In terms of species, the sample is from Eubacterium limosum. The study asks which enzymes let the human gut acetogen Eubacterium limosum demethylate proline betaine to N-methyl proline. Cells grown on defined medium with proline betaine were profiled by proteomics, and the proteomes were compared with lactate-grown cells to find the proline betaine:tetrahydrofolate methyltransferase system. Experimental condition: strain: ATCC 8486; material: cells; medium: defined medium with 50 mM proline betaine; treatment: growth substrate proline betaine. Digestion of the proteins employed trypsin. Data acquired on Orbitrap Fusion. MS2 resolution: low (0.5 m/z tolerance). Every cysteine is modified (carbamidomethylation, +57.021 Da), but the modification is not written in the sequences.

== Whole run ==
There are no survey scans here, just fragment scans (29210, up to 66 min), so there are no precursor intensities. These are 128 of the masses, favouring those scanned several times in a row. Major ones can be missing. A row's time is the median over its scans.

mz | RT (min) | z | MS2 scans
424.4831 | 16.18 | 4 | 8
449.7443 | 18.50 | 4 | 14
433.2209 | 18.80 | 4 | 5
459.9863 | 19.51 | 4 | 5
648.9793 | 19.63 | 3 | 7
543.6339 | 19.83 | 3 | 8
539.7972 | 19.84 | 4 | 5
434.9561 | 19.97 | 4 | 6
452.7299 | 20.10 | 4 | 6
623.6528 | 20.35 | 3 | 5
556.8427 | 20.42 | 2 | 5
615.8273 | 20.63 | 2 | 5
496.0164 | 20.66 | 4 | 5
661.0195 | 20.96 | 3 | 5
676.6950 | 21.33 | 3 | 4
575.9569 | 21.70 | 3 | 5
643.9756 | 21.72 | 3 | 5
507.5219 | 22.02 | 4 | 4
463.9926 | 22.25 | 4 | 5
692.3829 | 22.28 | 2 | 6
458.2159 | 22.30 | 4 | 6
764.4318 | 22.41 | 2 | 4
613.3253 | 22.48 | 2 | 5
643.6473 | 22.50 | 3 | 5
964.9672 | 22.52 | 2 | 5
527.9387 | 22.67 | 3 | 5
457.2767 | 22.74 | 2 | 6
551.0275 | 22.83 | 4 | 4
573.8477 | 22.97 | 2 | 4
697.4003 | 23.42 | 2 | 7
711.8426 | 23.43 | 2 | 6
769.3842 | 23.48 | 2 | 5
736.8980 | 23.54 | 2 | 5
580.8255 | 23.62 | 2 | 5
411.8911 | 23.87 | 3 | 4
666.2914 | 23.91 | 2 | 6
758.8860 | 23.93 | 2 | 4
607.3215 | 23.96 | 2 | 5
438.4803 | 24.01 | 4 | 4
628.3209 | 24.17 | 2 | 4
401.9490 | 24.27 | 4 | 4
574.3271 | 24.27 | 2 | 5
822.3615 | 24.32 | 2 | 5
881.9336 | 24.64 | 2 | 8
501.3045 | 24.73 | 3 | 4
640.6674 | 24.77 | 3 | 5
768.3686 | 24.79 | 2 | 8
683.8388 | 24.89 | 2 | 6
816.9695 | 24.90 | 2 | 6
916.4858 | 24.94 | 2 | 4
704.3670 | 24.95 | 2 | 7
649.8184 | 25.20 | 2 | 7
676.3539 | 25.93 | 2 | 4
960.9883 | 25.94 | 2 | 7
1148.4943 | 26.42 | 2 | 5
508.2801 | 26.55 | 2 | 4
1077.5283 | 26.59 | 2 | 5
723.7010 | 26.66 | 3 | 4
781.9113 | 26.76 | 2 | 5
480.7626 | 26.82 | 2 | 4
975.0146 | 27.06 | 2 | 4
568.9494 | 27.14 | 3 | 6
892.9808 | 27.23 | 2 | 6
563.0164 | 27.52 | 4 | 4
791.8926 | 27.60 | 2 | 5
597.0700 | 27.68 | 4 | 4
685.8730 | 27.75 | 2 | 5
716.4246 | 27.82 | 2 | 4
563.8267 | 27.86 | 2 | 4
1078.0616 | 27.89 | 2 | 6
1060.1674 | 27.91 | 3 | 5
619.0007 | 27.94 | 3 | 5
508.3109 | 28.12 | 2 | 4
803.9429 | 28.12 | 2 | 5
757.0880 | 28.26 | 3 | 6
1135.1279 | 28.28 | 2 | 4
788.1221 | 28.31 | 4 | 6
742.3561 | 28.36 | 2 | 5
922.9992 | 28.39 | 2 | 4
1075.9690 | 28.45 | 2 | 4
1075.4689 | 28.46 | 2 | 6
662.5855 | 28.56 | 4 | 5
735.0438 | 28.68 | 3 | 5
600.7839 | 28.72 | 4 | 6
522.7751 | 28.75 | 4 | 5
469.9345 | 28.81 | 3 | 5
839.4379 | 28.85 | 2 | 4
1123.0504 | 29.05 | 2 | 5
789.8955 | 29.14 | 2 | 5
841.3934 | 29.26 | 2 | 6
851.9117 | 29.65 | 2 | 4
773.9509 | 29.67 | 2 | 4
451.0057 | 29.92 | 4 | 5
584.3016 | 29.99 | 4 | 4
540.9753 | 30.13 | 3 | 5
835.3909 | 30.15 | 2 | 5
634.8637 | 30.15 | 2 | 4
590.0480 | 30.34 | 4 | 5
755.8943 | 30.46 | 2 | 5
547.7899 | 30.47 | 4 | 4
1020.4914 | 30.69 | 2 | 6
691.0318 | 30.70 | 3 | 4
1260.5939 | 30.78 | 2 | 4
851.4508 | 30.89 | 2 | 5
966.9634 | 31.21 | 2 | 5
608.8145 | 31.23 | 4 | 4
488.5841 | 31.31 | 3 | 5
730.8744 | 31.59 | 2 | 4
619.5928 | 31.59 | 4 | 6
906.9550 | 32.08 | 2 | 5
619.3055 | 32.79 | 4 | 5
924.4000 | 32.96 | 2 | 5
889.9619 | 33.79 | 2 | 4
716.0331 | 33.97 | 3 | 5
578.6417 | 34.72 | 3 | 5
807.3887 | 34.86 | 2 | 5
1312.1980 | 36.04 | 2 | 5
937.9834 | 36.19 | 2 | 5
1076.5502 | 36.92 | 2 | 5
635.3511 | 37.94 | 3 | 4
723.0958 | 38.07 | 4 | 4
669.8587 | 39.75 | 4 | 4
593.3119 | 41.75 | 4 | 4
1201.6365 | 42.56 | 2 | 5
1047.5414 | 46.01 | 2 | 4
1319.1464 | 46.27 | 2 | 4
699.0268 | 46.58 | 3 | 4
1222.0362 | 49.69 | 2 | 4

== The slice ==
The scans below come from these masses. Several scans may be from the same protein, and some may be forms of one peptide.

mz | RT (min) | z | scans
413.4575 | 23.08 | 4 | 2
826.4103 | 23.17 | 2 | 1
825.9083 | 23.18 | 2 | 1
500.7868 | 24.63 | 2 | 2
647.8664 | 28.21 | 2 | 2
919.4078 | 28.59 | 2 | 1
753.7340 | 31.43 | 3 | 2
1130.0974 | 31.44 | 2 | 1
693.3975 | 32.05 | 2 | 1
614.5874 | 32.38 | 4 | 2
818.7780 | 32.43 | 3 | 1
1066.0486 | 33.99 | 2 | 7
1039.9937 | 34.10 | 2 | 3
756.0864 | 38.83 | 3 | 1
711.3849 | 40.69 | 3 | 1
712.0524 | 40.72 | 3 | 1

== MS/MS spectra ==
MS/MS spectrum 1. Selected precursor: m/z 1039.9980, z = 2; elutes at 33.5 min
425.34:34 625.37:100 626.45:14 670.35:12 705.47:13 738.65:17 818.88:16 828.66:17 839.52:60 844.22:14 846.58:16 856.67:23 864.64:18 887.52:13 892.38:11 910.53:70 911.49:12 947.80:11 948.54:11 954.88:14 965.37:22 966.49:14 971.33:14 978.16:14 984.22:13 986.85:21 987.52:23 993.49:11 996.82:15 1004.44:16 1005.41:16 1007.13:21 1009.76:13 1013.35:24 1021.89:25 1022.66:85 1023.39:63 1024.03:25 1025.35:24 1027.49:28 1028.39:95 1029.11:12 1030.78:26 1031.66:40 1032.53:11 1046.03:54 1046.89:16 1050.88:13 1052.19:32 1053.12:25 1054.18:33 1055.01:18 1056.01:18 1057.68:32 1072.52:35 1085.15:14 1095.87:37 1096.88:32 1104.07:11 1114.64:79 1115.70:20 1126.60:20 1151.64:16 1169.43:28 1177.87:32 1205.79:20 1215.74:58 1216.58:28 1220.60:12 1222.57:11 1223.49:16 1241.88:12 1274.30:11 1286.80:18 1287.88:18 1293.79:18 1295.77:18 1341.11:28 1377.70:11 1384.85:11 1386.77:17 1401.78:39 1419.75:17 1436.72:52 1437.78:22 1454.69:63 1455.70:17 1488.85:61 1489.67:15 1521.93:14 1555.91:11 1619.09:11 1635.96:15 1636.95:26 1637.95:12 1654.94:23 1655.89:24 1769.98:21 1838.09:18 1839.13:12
Rank 1: IQDSFSDATGFATITVDYK [secure]
Protein: histidine kinase (B2M23_06115, A0A0U3FTR4)
Assigned peaks: 425.34 = y(3) | 625.37 = y(5) | 839.52 = y(7) | 910.53 = y(8) | 1057.68 = y(9) | 1114.64 = y(10) | 1215.74 = y(11) | 1286.80 = y(12) | 1401.78 = y(13) | 1488.85 = y(14) | 1635.96 = y(15) | 965.37 = b(9) | 1022.66 = b(10) | 1454.69 = b(14) | 1555.91 = b(15) | 1654.94 = b(16) | 1769.98 = b(17) | 948.54 = b(9)-17 | 1004.44 = b(10)-18 | 1151.64 = b(11)-18 | 1222.57 = b(12)-18 | 1436.72 = b(14)-18 | 1636.95 = b(16)-18 | 626.45 = y(5) isotope | 911.49 = y(8) isotope | 966.49 = b(9) isotope | 1115.70 = y(10) isotope | 1216.58 = y(11) isotope | 1287.88 = y(12) isotope | 1437.78 = b(14)-18 isotope | 1455.70 = b(14) isotope | 1489.67 = y(14) isotope | 1637.95 = b(16)-18 isotope | 1655.89 = b(16) isotope

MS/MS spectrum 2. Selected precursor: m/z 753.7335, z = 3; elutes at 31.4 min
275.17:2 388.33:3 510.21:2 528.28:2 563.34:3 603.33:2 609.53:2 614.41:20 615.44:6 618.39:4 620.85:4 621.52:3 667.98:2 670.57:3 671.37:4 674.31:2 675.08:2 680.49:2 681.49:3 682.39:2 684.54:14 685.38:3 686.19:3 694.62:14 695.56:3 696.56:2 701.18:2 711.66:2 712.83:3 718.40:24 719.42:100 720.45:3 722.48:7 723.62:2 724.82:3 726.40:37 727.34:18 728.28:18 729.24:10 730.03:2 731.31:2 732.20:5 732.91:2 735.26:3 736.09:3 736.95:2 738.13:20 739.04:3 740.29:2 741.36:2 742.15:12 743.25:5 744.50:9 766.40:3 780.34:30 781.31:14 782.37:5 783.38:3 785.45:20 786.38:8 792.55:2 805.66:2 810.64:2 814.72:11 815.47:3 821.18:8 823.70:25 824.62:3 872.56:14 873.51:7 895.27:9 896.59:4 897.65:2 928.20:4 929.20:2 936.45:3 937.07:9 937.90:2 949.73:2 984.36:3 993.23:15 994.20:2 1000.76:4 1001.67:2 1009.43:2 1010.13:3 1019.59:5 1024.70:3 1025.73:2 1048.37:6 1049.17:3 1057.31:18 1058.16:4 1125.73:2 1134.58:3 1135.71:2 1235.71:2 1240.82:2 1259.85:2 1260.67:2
Rank 1: KLPLGSVSELTDFSGNPELQK [secure]
Protein: histidine kinase (B2M23_06115, A0A0U3FTR4)
Assigned peaks: 388.33 = y(3) | 614.41 = y(5) | 728.28 = y(6) | 785.45 = y(7) | 872.56 = y(8) | 1019.59 = y(9) | 1134.58 = y(10) | 618.39 = y(11)(2+) | 1024.70 = b(10) | 1125.73 = b(11) | 563.34 = b(11)(2+) | 1240.82 = b(12) | 620.85 = b(12)(2+) | 694.62 = b(13)(2+) | 738.13 = b(14)(2+) | 766.40 = b(15)(2+) | 993.23 = b(19)(2+) | 814.72 = b(16)-18(2+) | 823.70 = b(16)(2+) or y(15)-18(2+) | 1057.31 = b(20)(2+) or y(20)-18(2+) | 615.44 = y(5) isotope | 729.24 = y(6) isotope | 786.38 = y(7) isotope | 873.51 = y(8) isotope | 1025.73 = b(10) isotope | 1135.71 = y(10) isotope

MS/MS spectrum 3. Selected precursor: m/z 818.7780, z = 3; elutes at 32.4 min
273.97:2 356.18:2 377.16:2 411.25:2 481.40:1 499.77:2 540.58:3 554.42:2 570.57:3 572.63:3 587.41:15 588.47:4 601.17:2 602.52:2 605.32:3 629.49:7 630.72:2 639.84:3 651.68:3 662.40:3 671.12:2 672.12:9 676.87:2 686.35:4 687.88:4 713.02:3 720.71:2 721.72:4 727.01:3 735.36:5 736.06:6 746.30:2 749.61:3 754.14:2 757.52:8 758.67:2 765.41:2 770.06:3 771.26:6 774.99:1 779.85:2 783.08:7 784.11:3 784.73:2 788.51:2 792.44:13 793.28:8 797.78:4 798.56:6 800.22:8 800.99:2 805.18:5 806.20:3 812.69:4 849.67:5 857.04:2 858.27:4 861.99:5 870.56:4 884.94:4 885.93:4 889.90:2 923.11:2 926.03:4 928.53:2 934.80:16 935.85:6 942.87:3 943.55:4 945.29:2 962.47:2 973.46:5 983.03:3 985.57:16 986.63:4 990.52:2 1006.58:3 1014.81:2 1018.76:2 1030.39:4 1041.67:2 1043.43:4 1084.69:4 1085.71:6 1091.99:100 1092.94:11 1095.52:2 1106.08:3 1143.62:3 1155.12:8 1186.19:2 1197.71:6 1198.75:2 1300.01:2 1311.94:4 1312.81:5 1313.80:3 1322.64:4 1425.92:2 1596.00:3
Rank 1: SGKPSIYICHGGLVDLAVPIMVK [secure]
Protein: histidine kinase (B2M23_06115, A0A0U3FTR4)
Assigned peaks: 377.16 = y(3) | 587.41 = y(5) | 686.35 = y(6) | 757.52 = y(7) | 870.56 = y(8) | 985.57 = y(9) | 1084.69 = y(10) | 1197.71 = y(11) | 1311.94 = y(13) | 805.18 = y(15)(2+) | 1091.99 = y(20)(2+) | 1006.58 = b(9) | 1143.62 = b(10) | 735.36 = b(14)(2+) | 849.67 = b(16)(2+) | 884.94 = b(17)(2+) | 934.80 = b(18)(2+) | 983.03 = b(19)(2+) | 588.47 = y(5) isotope | 758.67 = y(7) isotope | 986.63 = y(9) isotope | 1198.75 = y(11) isotope

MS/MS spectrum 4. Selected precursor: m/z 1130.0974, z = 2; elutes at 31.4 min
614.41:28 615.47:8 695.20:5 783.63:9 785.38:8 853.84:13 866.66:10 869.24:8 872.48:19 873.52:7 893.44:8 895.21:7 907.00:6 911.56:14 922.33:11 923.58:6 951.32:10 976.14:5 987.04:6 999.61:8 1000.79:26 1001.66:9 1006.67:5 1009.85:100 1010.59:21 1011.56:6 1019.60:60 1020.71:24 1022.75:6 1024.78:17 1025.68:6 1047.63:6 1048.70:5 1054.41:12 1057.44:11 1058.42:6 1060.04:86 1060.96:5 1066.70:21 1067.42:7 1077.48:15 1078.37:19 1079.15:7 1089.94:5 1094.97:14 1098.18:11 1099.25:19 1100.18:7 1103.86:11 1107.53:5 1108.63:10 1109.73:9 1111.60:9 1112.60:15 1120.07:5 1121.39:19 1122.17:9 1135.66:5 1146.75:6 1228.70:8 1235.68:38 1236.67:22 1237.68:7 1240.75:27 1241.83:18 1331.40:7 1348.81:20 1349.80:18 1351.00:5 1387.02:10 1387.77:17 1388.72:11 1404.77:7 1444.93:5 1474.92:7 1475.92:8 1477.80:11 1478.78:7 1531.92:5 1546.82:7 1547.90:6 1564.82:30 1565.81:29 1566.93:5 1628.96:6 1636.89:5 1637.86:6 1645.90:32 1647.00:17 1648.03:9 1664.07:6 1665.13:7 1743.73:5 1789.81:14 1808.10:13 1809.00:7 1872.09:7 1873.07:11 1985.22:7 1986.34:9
Same neutral mass as scan 2, in a different charge state and at about the same time. Shared peaks include scan 2's b(10), b(12), y(5), y(7), y(8) and y(9).
Rank 1: KLPLGSVSELTDFSGNPELQK [secure]
Protein: histidine kinase (B2M23_06115, A0A0U3FTR4)
Assigned peaks: 614.41 = y(5) | 785.38 = y(7) | 872.48 = y(8) | 1019.60 = y(9) | 1235.68 = y(11) | 1348.81 = y(12) | 1477.80 = y(13) | 1564.82 = y(14) | 1009.85 = y(19)(2+) | 911.56 = b(9) | 1024.78 = b(10) | 1240.75 = b(12) | 1387.77 = b(13) | 1474.92 = b(14) | 1531.92 = b(15) | 1645.90 = b(16) | 1872.09 = b(18) | 1985.22 = b(19) | 1546.82 = y(14)-18 | 1006.67 = b(10)-18 | 1108.63 = b(11)-17 | 1628.96 = b(16)-17 | 1121.39 = parent-18(2+) | 615.47 = y(5) isotope | 873.52 = y(8) isotope | 1020.71 = y(9) isotope | 1025.68 = b(10) isotope | 1109.73 = b(11)-17 isotope | 1236.67 = y(11) isotope | 1241.83 = b(12) isotope | 1349.80 = y(12) isotope | 1388.72 = b(13) isotope | 1475.92 = b(14) isotope | 1478.78 = y(13) isotope | 1547.90 = y(14)-18 isotope | 1565.81 = y(14) isotope | 1647.00 = b(16) isotope | 1986.34 = b(19) isotope

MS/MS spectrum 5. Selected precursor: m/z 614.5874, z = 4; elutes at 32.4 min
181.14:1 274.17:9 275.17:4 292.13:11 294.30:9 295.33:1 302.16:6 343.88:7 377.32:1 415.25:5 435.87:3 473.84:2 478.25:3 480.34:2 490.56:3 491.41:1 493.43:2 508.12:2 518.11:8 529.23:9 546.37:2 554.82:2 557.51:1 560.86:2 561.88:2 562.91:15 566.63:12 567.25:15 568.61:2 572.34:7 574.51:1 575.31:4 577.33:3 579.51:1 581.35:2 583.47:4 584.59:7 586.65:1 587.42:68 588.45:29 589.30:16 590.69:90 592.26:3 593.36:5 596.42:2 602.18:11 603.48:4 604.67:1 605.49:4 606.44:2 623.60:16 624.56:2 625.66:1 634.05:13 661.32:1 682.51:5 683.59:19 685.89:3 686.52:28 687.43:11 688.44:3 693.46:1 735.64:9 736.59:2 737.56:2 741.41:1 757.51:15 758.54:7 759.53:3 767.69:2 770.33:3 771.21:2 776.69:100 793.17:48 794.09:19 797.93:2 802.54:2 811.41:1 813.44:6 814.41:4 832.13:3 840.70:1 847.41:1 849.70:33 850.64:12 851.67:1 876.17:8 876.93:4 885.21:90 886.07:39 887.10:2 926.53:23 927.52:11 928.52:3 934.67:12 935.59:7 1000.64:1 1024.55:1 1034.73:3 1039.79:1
Rank 1: SGKPSIYICHGGLVDLAVPIMVK picked at isotope +1 [secure]
Protein: histidine kinase (B2M23_06115, A0A0U3FTR4)
Assigned peaks: 587.42 = y(5) | 294.30 = y(5)(2+) | 686.52 = y(6) | 343.88 = y(6)(2+) | 757.51 = y(7) | 435.87 = y(8)(2+) | 572.34 = b(10)(2+) | 685.89 = b(13)(2+) | 735.64 = b(14)(2+) | 793.17 = b(15)(2+) | 529.23 = b(15)(3+) | 849.70 = b(16)(2+) | 885.21 = b(17)(2+) | 934.67 = b(18)(2+) | 876.17 = b(17)-18(2+) | 590.69 = b(17)(3+) or y(11)-18(2+) | 588.45 = y(5) isotope | 687.43 = y(6) isotope | 758.54 = y(7) isotope

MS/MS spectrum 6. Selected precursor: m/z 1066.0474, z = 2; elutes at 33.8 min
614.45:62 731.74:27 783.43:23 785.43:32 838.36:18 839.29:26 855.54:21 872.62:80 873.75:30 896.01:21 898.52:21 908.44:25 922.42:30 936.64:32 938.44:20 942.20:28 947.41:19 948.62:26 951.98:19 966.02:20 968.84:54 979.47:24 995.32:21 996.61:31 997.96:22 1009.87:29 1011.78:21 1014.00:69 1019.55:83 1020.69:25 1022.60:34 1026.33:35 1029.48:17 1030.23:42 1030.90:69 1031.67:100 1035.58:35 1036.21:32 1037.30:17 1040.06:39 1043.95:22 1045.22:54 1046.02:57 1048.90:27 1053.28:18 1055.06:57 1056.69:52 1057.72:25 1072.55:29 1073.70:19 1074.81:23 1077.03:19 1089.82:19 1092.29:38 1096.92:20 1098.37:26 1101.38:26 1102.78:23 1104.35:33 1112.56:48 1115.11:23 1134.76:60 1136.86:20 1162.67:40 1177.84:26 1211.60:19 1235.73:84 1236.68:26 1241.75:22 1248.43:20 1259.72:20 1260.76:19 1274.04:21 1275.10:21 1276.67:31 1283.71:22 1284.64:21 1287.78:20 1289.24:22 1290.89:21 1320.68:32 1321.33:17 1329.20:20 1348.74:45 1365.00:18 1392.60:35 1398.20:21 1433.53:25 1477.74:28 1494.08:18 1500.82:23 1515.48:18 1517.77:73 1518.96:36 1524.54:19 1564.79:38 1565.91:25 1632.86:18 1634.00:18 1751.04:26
Relative to scan 2, this peptide measures about 128.10 Da lighter. Recurring here: scan 2's y(5), y(7), y(8), y(9) and y(10). Moved by the same mass: that scan's b(12) to 1112.56 (b(11) here).
Rank 1: LPLGSVSELTDFSGNPELQK [secure]
Protein: histidine kinase (B2M23_06115, A0A0U3FTR4)
Assigned peaks: 614.45 = y(5) | 785.43 = y(7) | 872.62 = y(8) | 1019.55 = y(9) | 1134.76 = y(10) | 1235.73 = y(11) | 1348.74 = y(12) | 1477.74 = y(13) | 1564.79 = y(14) | 1751.04 = y(16) | 783.43 = b(8) | 1112.56 = b(11) | 1259.72 = b(12) | 1517.77 = b(15) | 1241.75 = b(12)-18 | 1500.82 = b(15)-17 | 873.75 = y(8) isotope | 1020.69 = y(9) isotope | 1236.68 = y(11) isotope | 1260.76 = b(12) isotope | 1518.96 = b(15) isotope | 1565.91 = y(14) isotope

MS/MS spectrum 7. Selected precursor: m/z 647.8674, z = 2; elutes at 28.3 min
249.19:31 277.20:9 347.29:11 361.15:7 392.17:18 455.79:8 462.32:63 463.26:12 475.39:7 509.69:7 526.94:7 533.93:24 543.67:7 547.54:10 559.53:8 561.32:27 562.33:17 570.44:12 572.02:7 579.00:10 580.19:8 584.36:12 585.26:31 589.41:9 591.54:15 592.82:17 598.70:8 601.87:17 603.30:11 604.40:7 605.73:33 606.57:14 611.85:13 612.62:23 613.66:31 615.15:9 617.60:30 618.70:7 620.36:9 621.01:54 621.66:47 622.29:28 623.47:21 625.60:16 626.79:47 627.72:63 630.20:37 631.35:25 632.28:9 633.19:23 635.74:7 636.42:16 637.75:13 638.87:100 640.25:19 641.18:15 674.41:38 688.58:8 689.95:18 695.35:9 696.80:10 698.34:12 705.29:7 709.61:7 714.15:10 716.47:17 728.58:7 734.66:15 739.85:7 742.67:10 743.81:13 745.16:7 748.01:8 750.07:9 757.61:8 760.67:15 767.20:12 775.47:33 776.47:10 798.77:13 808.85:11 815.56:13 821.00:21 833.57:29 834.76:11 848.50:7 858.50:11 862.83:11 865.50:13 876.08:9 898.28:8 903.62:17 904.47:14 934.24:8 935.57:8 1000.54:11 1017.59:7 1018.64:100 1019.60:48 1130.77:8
Rank 1: LYDQTLVTTLK [secure]
Protein: histidine kinase (B2M23_06115, A0A0U3FTR4)
Assigned peaks: 361.15 = y(3) | 462.32 = y(4) | 561.32 = y(5) | 674.41 = y(6) | 775.47 = y(7) | 903.62 = y(8) | 1018.64 = y(9) | 591.54 = y(10)(2+) | 277.20 = b(2) | 392.17 = b(3) | 1000.54 = y(9)-18 | 603.30 = b(5)-18 | 1017.59 = b(9)-18 | 249.19 = a(2) | 638.87 = parent-18(2+) | 463.26 = y(4) isotope | 776.47 = y(7) isotope | 1019.60 = y(9) isotope

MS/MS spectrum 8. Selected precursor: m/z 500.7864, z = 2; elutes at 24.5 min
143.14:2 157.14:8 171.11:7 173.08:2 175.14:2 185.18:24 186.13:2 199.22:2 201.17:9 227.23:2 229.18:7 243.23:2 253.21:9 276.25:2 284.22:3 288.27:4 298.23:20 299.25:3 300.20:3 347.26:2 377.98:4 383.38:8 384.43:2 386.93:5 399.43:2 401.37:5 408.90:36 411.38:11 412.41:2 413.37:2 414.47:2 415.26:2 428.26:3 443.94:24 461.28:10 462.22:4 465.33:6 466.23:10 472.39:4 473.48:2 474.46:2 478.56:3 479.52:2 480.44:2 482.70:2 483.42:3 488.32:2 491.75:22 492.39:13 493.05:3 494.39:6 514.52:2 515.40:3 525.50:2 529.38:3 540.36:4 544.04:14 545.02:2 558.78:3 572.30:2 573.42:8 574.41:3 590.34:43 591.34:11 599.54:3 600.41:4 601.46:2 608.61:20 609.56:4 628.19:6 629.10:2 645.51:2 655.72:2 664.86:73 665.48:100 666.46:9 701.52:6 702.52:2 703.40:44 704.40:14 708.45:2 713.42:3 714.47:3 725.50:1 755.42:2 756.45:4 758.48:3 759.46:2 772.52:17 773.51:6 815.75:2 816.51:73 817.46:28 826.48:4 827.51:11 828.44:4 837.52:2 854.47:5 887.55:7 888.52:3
Rank 1: LALLENAEK [secure]
Protein: histidine kinase (B2M23_06115, A0A0U3FTR4)
Assigned peaks: 276.25 = y(2) | 347.26 = y(3) | 461.28 = y(4) | 590.34 = y(5) | 703.40 = y(6) | 816.51 = y(7) | 408.90 = y(7)(2+) | 887.55 = y(8) | 185.18 = b(2) | 298.23 = b(3) | 411.38 = b(4) | 540.36 = b(5) | 725.50 = b(7) | 854.47 = b(8) | 708.45 = b(7)-17 | 157.14 = a(2) | 383.38 = a(4) | 826.48 = a(8) | 491.75 = parent-18(2+) | 412.41 = b(4) isotope | 462.22 = y(4) isotope | 591.34 = y(5) isotope | 704.40 = y(6) isotope | 817.46 = y(7) isotope | 888.52 = y(8) isotope

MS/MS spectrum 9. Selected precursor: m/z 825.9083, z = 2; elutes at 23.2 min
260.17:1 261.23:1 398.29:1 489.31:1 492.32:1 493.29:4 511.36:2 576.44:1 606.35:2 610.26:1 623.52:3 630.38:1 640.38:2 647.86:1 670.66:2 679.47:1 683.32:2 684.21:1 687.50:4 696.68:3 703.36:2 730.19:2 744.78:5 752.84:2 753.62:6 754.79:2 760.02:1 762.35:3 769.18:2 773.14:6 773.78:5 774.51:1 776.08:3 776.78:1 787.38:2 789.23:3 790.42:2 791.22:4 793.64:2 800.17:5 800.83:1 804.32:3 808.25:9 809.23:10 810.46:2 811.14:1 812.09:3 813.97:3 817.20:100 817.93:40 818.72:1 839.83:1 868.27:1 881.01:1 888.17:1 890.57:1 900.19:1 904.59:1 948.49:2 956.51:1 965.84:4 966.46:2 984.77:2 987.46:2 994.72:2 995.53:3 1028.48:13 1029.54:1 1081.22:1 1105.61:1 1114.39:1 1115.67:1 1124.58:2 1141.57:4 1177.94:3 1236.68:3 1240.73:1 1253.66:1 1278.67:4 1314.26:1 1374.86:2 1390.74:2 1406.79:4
Rank 1: QMIHIMQEELHNK [secure]
Protein: histidine kinase (B2M23_06115, A0A0U3FTR4)
Assigned peaks: 1028.48 = y(8) | 1141.57 = y(9) | 1278.67 = y(10) | 1390.74 = b(11) | 1124.58 = y(9)-17 | 606.35 = b(5)-17 | 1236.68 = b(10)-17 | 817.20 = parent-18(2+) | 1029.54 = y(8) isotope

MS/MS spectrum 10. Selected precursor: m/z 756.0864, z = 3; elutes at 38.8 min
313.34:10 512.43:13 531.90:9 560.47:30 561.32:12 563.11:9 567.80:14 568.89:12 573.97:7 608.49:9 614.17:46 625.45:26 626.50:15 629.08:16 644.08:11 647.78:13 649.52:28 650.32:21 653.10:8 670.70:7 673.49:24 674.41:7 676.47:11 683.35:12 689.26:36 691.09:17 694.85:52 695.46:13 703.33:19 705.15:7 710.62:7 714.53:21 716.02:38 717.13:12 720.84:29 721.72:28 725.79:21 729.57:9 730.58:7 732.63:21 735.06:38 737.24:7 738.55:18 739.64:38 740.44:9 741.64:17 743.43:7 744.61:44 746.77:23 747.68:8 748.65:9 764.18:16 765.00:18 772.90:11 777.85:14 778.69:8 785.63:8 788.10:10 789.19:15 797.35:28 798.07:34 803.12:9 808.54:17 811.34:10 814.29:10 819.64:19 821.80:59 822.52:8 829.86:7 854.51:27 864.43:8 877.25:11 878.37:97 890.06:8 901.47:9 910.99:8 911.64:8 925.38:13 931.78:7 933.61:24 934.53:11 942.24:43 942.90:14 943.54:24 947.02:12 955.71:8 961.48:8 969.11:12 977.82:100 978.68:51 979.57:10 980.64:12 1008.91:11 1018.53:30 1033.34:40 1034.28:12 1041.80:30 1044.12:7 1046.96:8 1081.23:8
Rank 1: ALQAQINPHFLFNVLNTIGR [secure]
Protein: histidine kinase (B2M23_06115, A0A0U3FTR4)
Assigned peaks: 560.47 = y(5) | 673.49 = y(6) | 573.97 = y(10)(2+) | 647.78 = y(11)(2+) | 716.02 = y(12)(2+) | 821.80 = y(14)(2+) | 878.37 = y(15)(2+) | 942.24 = y(16)(2+) | 977.82 = y(17)(2+) | 1041.80 = y(18)(2+) | 694.85 = y(18)(3+) | 313.34 = b(3) | 512.43 = b(5) | 625.45 = b(6) | 739.64 = b(7) | 691.09 = b(12)(2+) | 910.99 = b(16)(2+) | 961.48 = b(17)(2+) | 1018.53 = b(18)(2+) | 1046.96 = b(19)(2+) | 561.32 = y(5) isotope | 674.41 = y(6) isotope | 740.44 = b(7) isotope

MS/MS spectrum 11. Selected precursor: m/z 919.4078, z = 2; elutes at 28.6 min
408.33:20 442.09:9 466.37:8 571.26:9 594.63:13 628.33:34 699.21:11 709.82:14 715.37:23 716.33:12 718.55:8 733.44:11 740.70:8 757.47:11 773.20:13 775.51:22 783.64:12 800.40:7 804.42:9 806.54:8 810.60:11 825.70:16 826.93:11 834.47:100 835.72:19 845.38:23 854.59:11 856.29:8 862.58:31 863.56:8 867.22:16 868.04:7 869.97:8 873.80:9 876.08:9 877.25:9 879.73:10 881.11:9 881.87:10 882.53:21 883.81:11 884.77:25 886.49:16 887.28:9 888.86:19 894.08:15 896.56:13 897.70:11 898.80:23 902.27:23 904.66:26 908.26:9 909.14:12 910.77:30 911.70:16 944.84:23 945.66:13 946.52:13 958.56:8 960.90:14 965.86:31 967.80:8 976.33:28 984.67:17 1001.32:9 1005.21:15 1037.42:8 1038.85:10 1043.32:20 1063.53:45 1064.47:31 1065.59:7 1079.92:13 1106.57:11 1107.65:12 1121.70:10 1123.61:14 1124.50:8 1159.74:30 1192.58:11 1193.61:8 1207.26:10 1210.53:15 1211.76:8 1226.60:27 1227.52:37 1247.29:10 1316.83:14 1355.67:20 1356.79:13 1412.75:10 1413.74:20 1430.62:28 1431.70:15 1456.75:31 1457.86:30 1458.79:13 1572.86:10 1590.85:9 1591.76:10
Rank 1: GNPITEYSNFSGYCTK [secure]
Protein: histidine kinase (B2M23_06115, A0A0U3FTR4)
Assigned peaks: 408.33 = y(3) | 571.26 = y(4) | 628.33 = y(5) | 715.37 = y(6) | 1063.53 = y(9) | 1226.60 = y(10) | 1355.67 = y(11) | 1456.75 = y(12) | 775.51 = b(7) | 1123.61 = b(10) | 1210.53 = b(11) | 1430.62 = b(13) | 1590.85 = b(14) | 466.37 = b(5)-17 | 757.47 = b(7)-18 | 1106.57 = b(10)-17 | 1192.58 = b(11)-18 | 1412.75 = b(13)-18 | 1413.74 = b(13)-17 | 845.38 = b(8)-17 or y(7)-17 | 862.58 = y(7) or b(8) | 976.33 = y(8) or b(9) | 910.77 = parent-18(2+) | 716.33 = y(6) isotope | 1064.47 = y(9) isotope | 1124.50 = b(10) isotope | 1356.79 = y(11) isotope | 1431.70 = b(13) isotope | 1457.86 = y(12) isotope | 1591.76 = b(14) isotope

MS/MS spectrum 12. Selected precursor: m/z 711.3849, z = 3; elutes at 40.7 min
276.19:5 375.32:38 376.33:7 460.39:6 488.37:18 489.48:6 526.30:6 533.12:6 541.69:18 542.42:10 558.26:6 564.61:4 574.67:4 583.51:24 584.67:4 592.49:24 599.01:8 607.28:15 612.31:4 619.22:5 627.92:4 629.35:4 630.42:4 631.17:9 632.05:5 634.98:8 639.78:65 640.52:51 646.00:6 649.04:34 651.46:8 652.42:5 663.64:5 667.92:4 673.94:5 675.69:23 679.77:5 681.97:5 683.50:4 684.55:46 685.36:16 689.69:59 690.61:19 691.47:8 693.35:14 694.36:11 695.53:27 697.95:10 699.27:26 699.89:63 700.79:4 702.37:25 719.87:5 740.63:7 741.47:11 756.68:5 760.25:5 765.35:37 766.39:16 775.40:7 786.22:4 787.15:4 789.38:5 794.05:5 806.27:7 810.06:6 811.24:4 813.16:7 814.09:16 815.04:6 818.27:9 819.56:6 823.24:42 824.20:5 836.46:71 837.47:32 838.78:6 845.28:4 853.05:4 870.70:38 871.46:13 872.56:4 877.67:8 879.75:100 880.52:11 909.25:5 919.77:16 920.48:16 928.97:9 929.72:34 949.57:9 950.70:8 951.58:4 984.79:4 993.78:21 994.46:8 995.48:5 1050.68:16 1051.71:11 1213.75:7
Rank 1: QVHAAADLLYTIANYLVEK [secure]
Protein: histidine kinase (B2M23_06115, A0A0U3FTR4)
Assigned peaks: 276.19 = y(2) | 375.32 = y(3) | 488.37 = y(4) | 651.46 = y(5) | 765.35 = y(6) | 836.46 = y(7) | 949.57 = y(8) | 1050.68 = y(9) | 1213.75 = y(10) | 607.28 = y(10)(2+) | 693.35 = b(7) | 460.39 = b(9)(2+) | 541.69 = b(10)(2+) | 592.49 = b(11)(2+) | 649.04 = b(12)(2+) | 684.55 = b(13)(2+) | 741.47 = b(14)(2+) | 823.24 = b(15)(2+) | 879.75 = b(16)(2+) | 928.97 = b(17)(2+) | 583.51 = b(11)-18(2+) | 870.70 = b(16)-18(2+) | 993.78 = b(18)(2+) or y(18)-18(2+) | 376.33 = y(3) isotope | 489.48 = y(4) isotope | 766.39 = y(6) isotope | 837.47 = y(7) isotope | 1051.71 = y(9) isotope

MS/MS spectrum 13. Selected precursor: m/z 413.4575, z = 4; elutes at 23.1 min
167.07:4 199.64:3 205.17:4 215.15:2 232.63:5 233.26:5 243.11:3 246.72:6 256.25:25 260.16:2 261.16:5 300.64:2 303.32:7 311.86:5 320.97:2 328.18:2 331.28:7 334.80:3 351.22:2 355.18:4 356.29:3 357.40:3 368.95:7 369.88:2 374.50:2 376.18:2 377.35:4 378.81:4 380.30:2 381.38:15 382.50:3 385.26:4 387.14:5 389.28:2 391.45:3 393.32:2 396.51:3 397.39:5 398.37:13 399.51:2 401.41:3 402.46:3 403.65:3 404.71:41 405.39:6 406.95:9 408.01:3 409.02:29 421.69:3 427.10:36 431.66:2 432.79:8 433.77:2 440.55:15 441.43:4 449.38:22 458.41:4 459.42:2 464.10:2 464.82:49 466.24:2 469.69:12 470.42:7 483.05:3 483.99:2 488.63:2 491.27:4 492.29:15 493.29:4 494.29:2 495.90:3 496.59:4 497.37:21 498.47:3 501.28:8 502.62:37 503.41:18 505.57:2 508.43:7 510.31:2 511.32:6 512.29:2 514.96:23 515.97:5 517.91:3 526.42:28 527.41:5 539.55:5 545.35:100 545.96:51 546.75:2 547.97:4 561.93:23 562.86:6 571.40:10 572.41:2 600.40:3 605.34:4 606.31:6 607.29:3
Rank 1: QMIHIMQEELHNK [secure]
Protein: histidine kinase (B2M23_06115, A0A0U3FTR4)
Assigned peaks: 261.16 = y(2) | 398.37 = y(3) | 511.32 = y(4) | 449.38 = y(7)(2+) | 514.96 = y(8)(2+) | 427.10 = y(10)(3+) | 464.82 = y(11)(3+) | 510.31 = b(4) | 492.29 = b(4)-18 | 432.79 = b(7)-18(2+) | 497.37 = b(8)-18(2+) | 561.93 = b(9)-18(2+) | 381.38 = y(9)(3+) or y(3)-17 | 409.02 = parent-18(4+) | 399.51 = y(3) isotope | 493.29 = b(4)-18 isotope | 512.29 = y(4) isotope

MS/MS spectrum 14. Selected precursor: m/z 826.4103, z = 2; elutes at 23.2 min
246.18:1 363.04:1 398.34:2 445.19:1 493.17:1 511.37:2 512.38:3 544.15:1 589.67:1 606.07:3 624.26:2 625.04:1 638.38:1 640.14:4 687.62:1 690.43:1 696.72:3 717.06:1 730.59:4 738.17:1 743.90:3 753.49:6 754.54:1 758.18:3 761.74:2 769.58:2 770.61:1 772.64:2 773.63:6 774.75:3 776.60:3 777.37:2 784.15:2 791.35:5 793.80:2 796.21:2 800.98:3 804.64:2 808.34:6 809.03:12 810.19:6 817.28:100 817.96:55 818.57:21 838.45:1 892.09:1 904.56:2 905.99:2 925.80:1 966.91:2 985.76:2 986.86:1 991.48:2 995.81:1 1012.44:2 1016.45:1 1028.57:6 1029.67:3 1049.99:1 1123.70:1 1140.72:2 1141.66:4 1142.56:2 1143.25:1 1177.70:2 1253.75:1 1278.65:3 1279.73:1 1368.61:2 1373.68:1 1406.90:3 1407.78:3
Rank 1: QMIHIMQEELHNK picked at isotope +1 [secure]
Protein: histidine kinase (B2M23_06115, A0A0U3FTR4)
Assigned peaks: 398.34 = y(3) | 1028.57 = y(8) | 1141.66 = y(9) | 1278.65 = y(10) | 696.72 = y(11)(2+) | 817.28 = parent-18(2+) | 1029.67 = y(8) isotope | 1142.56 = y(9) isotope | 1279.73 = y(10) isotope

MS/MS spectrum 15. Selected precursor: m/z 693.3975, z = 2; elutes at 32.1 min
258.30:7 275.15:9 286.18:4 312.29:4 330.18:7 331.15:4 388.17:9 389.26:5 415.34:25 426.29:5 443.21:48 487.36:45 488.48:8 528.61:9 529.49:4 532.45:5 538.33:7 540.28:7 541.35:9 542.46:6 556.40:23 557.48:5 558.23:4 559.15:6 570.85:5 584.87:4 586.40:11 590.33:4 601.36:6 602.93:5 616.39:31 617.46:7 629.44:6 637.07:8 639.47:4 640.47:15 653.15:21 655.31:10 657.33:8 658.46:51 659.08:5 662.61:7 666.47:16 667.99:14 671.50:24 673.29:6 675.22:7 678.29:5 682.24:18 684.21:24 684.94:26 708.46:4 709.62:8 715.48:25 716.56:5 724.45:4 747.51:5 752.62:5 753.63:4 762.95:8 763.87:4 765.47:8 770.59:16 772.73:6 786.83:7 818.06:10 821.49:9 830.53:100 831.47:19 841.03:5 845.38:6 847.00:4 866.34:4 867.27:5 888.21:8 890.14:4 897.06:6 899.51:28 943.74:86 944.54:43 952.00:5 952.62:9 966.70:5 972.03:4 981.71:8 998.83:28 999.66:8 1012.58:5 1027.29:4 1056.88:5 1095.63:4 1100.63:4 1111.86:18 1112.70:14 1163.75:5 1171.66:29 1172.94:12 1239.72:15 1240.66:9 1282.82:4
Rank 1: ITDIIDVEVLQK [secure]
Protein: histidine kinase (B2M23_06115, A0A0U3FTR4)
Assigned peaks: 275.15 = y(2) | 388.17 = y(3) | 487.36 = y(4) | 616.39 = y(5) | 715.48 = y(6) | 830.53 = y(7) | 943.74 = y(8) | 1171.66 = y(10) | 586.40 = y(10)(2+) | 330.18 = b(3) | 443.21 = b(4) | 556.40 = b(5) | 671.50 = b(6) | 770.59 = b(7) | 899.51 = b(8) | 1239.72 = b(11) | 312.29 = b(3)-18 | 538.33 = b(5)-18 | 415.34 = a(4) | 488.48 = y(4) isotope | 557.48 = b(5) isotope | 617.46 = y(5) isotope | 716.56 = y(6) isotope | 831.47 = y(7) isotope | 1240.66 = b(11) isotope

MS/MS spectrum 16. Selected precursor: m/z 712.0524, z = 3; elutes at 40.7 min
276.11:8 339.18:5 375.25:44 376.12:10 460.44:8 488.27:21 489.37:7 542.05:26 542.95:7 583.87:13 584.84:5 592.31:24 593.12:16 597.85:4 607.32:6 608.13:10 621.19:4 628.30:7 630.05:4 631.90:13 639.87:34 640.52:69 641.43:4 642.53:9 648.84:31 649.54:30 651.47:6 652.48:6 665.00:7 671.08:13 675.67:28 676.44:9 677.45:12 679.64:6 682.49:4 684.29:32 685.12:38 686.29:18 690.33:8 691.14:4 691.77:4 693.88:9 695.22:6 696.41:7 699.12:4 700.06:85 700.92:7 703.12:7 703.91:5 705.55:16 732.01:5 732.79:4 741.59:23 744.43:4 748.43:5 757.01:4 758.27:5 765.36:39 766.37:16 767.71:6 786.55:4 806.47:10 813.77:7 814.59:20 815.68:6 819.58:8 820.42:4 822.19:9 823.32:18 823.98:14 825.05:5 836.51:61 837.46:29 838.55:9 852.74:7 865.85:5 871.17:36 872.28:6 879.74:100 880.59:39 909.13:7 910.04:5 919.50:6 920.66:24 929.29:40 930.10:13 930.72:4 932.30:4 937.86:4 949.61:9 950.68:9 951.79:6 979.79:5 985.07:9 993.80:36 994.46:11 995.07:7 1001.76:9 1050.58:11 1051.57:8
Rank 1: QVHAAADLLYTIANYLVEK picked at isotope +2 [secure]
Protein: histidine kinase (B2M23_06115, A0A0U3FTR4)
Assigned peaks: 276.11 = y(2) | 375.25 = y(3) | 488.27 = y(4) | 651.47 = y(5) | 765.36 = y(6) | 836.51 = y(7) | 949.61 = y(8) | 1050.58 = y(9) | 607.32 = y(10)(2+) | 806.47 = b(8) | 919.50 = b(9) | 542.05 = b(10)(2+) | 592.31 = b(11)(2+) | 648.84 = b(12)(2+) | 684.29 = b(13)(2+) | 741.59 = b(14)(2+) | 823.32 = b(15)(2+) | 879.74 = b(16)(2+) | 929.29 = b(17)(2+) | 993.80 = b(18)(2+) | 639.87 = b(12)-18(2+) | 705.55 = parent-18(3+) | 376.12 = y(3) isotope | 489.37 = y(4) isotope | 766.37 = y(6) isotope | 837.46 = y(7) isotope | 1051.57 = y(9) isotope

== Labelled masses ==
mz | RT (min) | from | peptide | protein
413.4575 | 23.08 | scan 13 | QMIHIMQEELHNK | histidine kinase (A0A0U3FTR4)
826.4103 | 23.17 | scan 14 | QMIHIMQEELHNK picked at isotope +1 | histidine kinase (A0A0U3FTR4)
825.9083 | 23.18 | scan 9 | QMIHIMQEELHNK | histidine kinase (A0A0U3FTR4)
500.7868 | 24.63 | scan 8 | LALLENAEK | histidine kinase (A0A0U3FTR4)
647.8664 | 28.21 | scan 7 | LYDQTLVTTLK | histidine kinase (A0A0U3FTR4)
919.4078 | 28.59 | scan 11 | GNPITEYSNFSGYCTK | histidine kinase (A0A0U3FTR4)
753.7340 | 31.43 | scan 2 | KLPLGSVSELTDFSGNPELQK | histidine kinase (A0A0U3FTR4)
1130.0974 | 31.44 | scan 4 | KLPLGSVSELTDFSGNPELQK | histidine kinase (A0A0U3FTR4)
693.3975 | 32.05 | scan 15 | ITDIIDVEVLQK | histidine kinase (A0A0U3FTR4)
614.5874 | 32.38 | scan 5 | SGKPSIYICHGGLVDLAVPIMVK picked at isotope +1 | histidine kinase (A0A0U3FTR4)
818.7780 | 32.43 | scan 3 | SGKPSIYICHGGLVDLAVPIMVK | histidine kinase (A0A0U3FTR4)
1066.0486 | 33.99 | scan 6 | LPLGSVSELTDFSGNPELQK | histidine kinase (A0A0U3FTR4)
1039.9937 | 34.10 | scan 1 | IQDSFSDATGFATITVDYK | histidine kinase (A0A0U3FTR4)
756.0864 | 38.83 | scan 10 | ALQAQINPHFLFNVLNTIGR | histidine kinase (A0A0U3FTR4)
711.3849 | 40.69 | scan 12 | QVHAAADLLYTIANYLVEK | histidine kinase (A0A0U3FTR4)
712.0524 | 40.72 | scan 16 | QVHAAADLLYTIANYLVEK picked at isotope +2 | histidine kinase (A0A0U3FTR4)

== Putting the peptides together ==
- Scans 1, 2, 3, 4, 5, 6, 7, 8, 9, 10, 11, 12, 13, 14, 15 and 16: 11 peptides of histidine kinase (B2M23_06115, A0A0U3FTR4). These scans cover residues 7-53, 78-100, 121-184 and 209-237 of its 421 residues.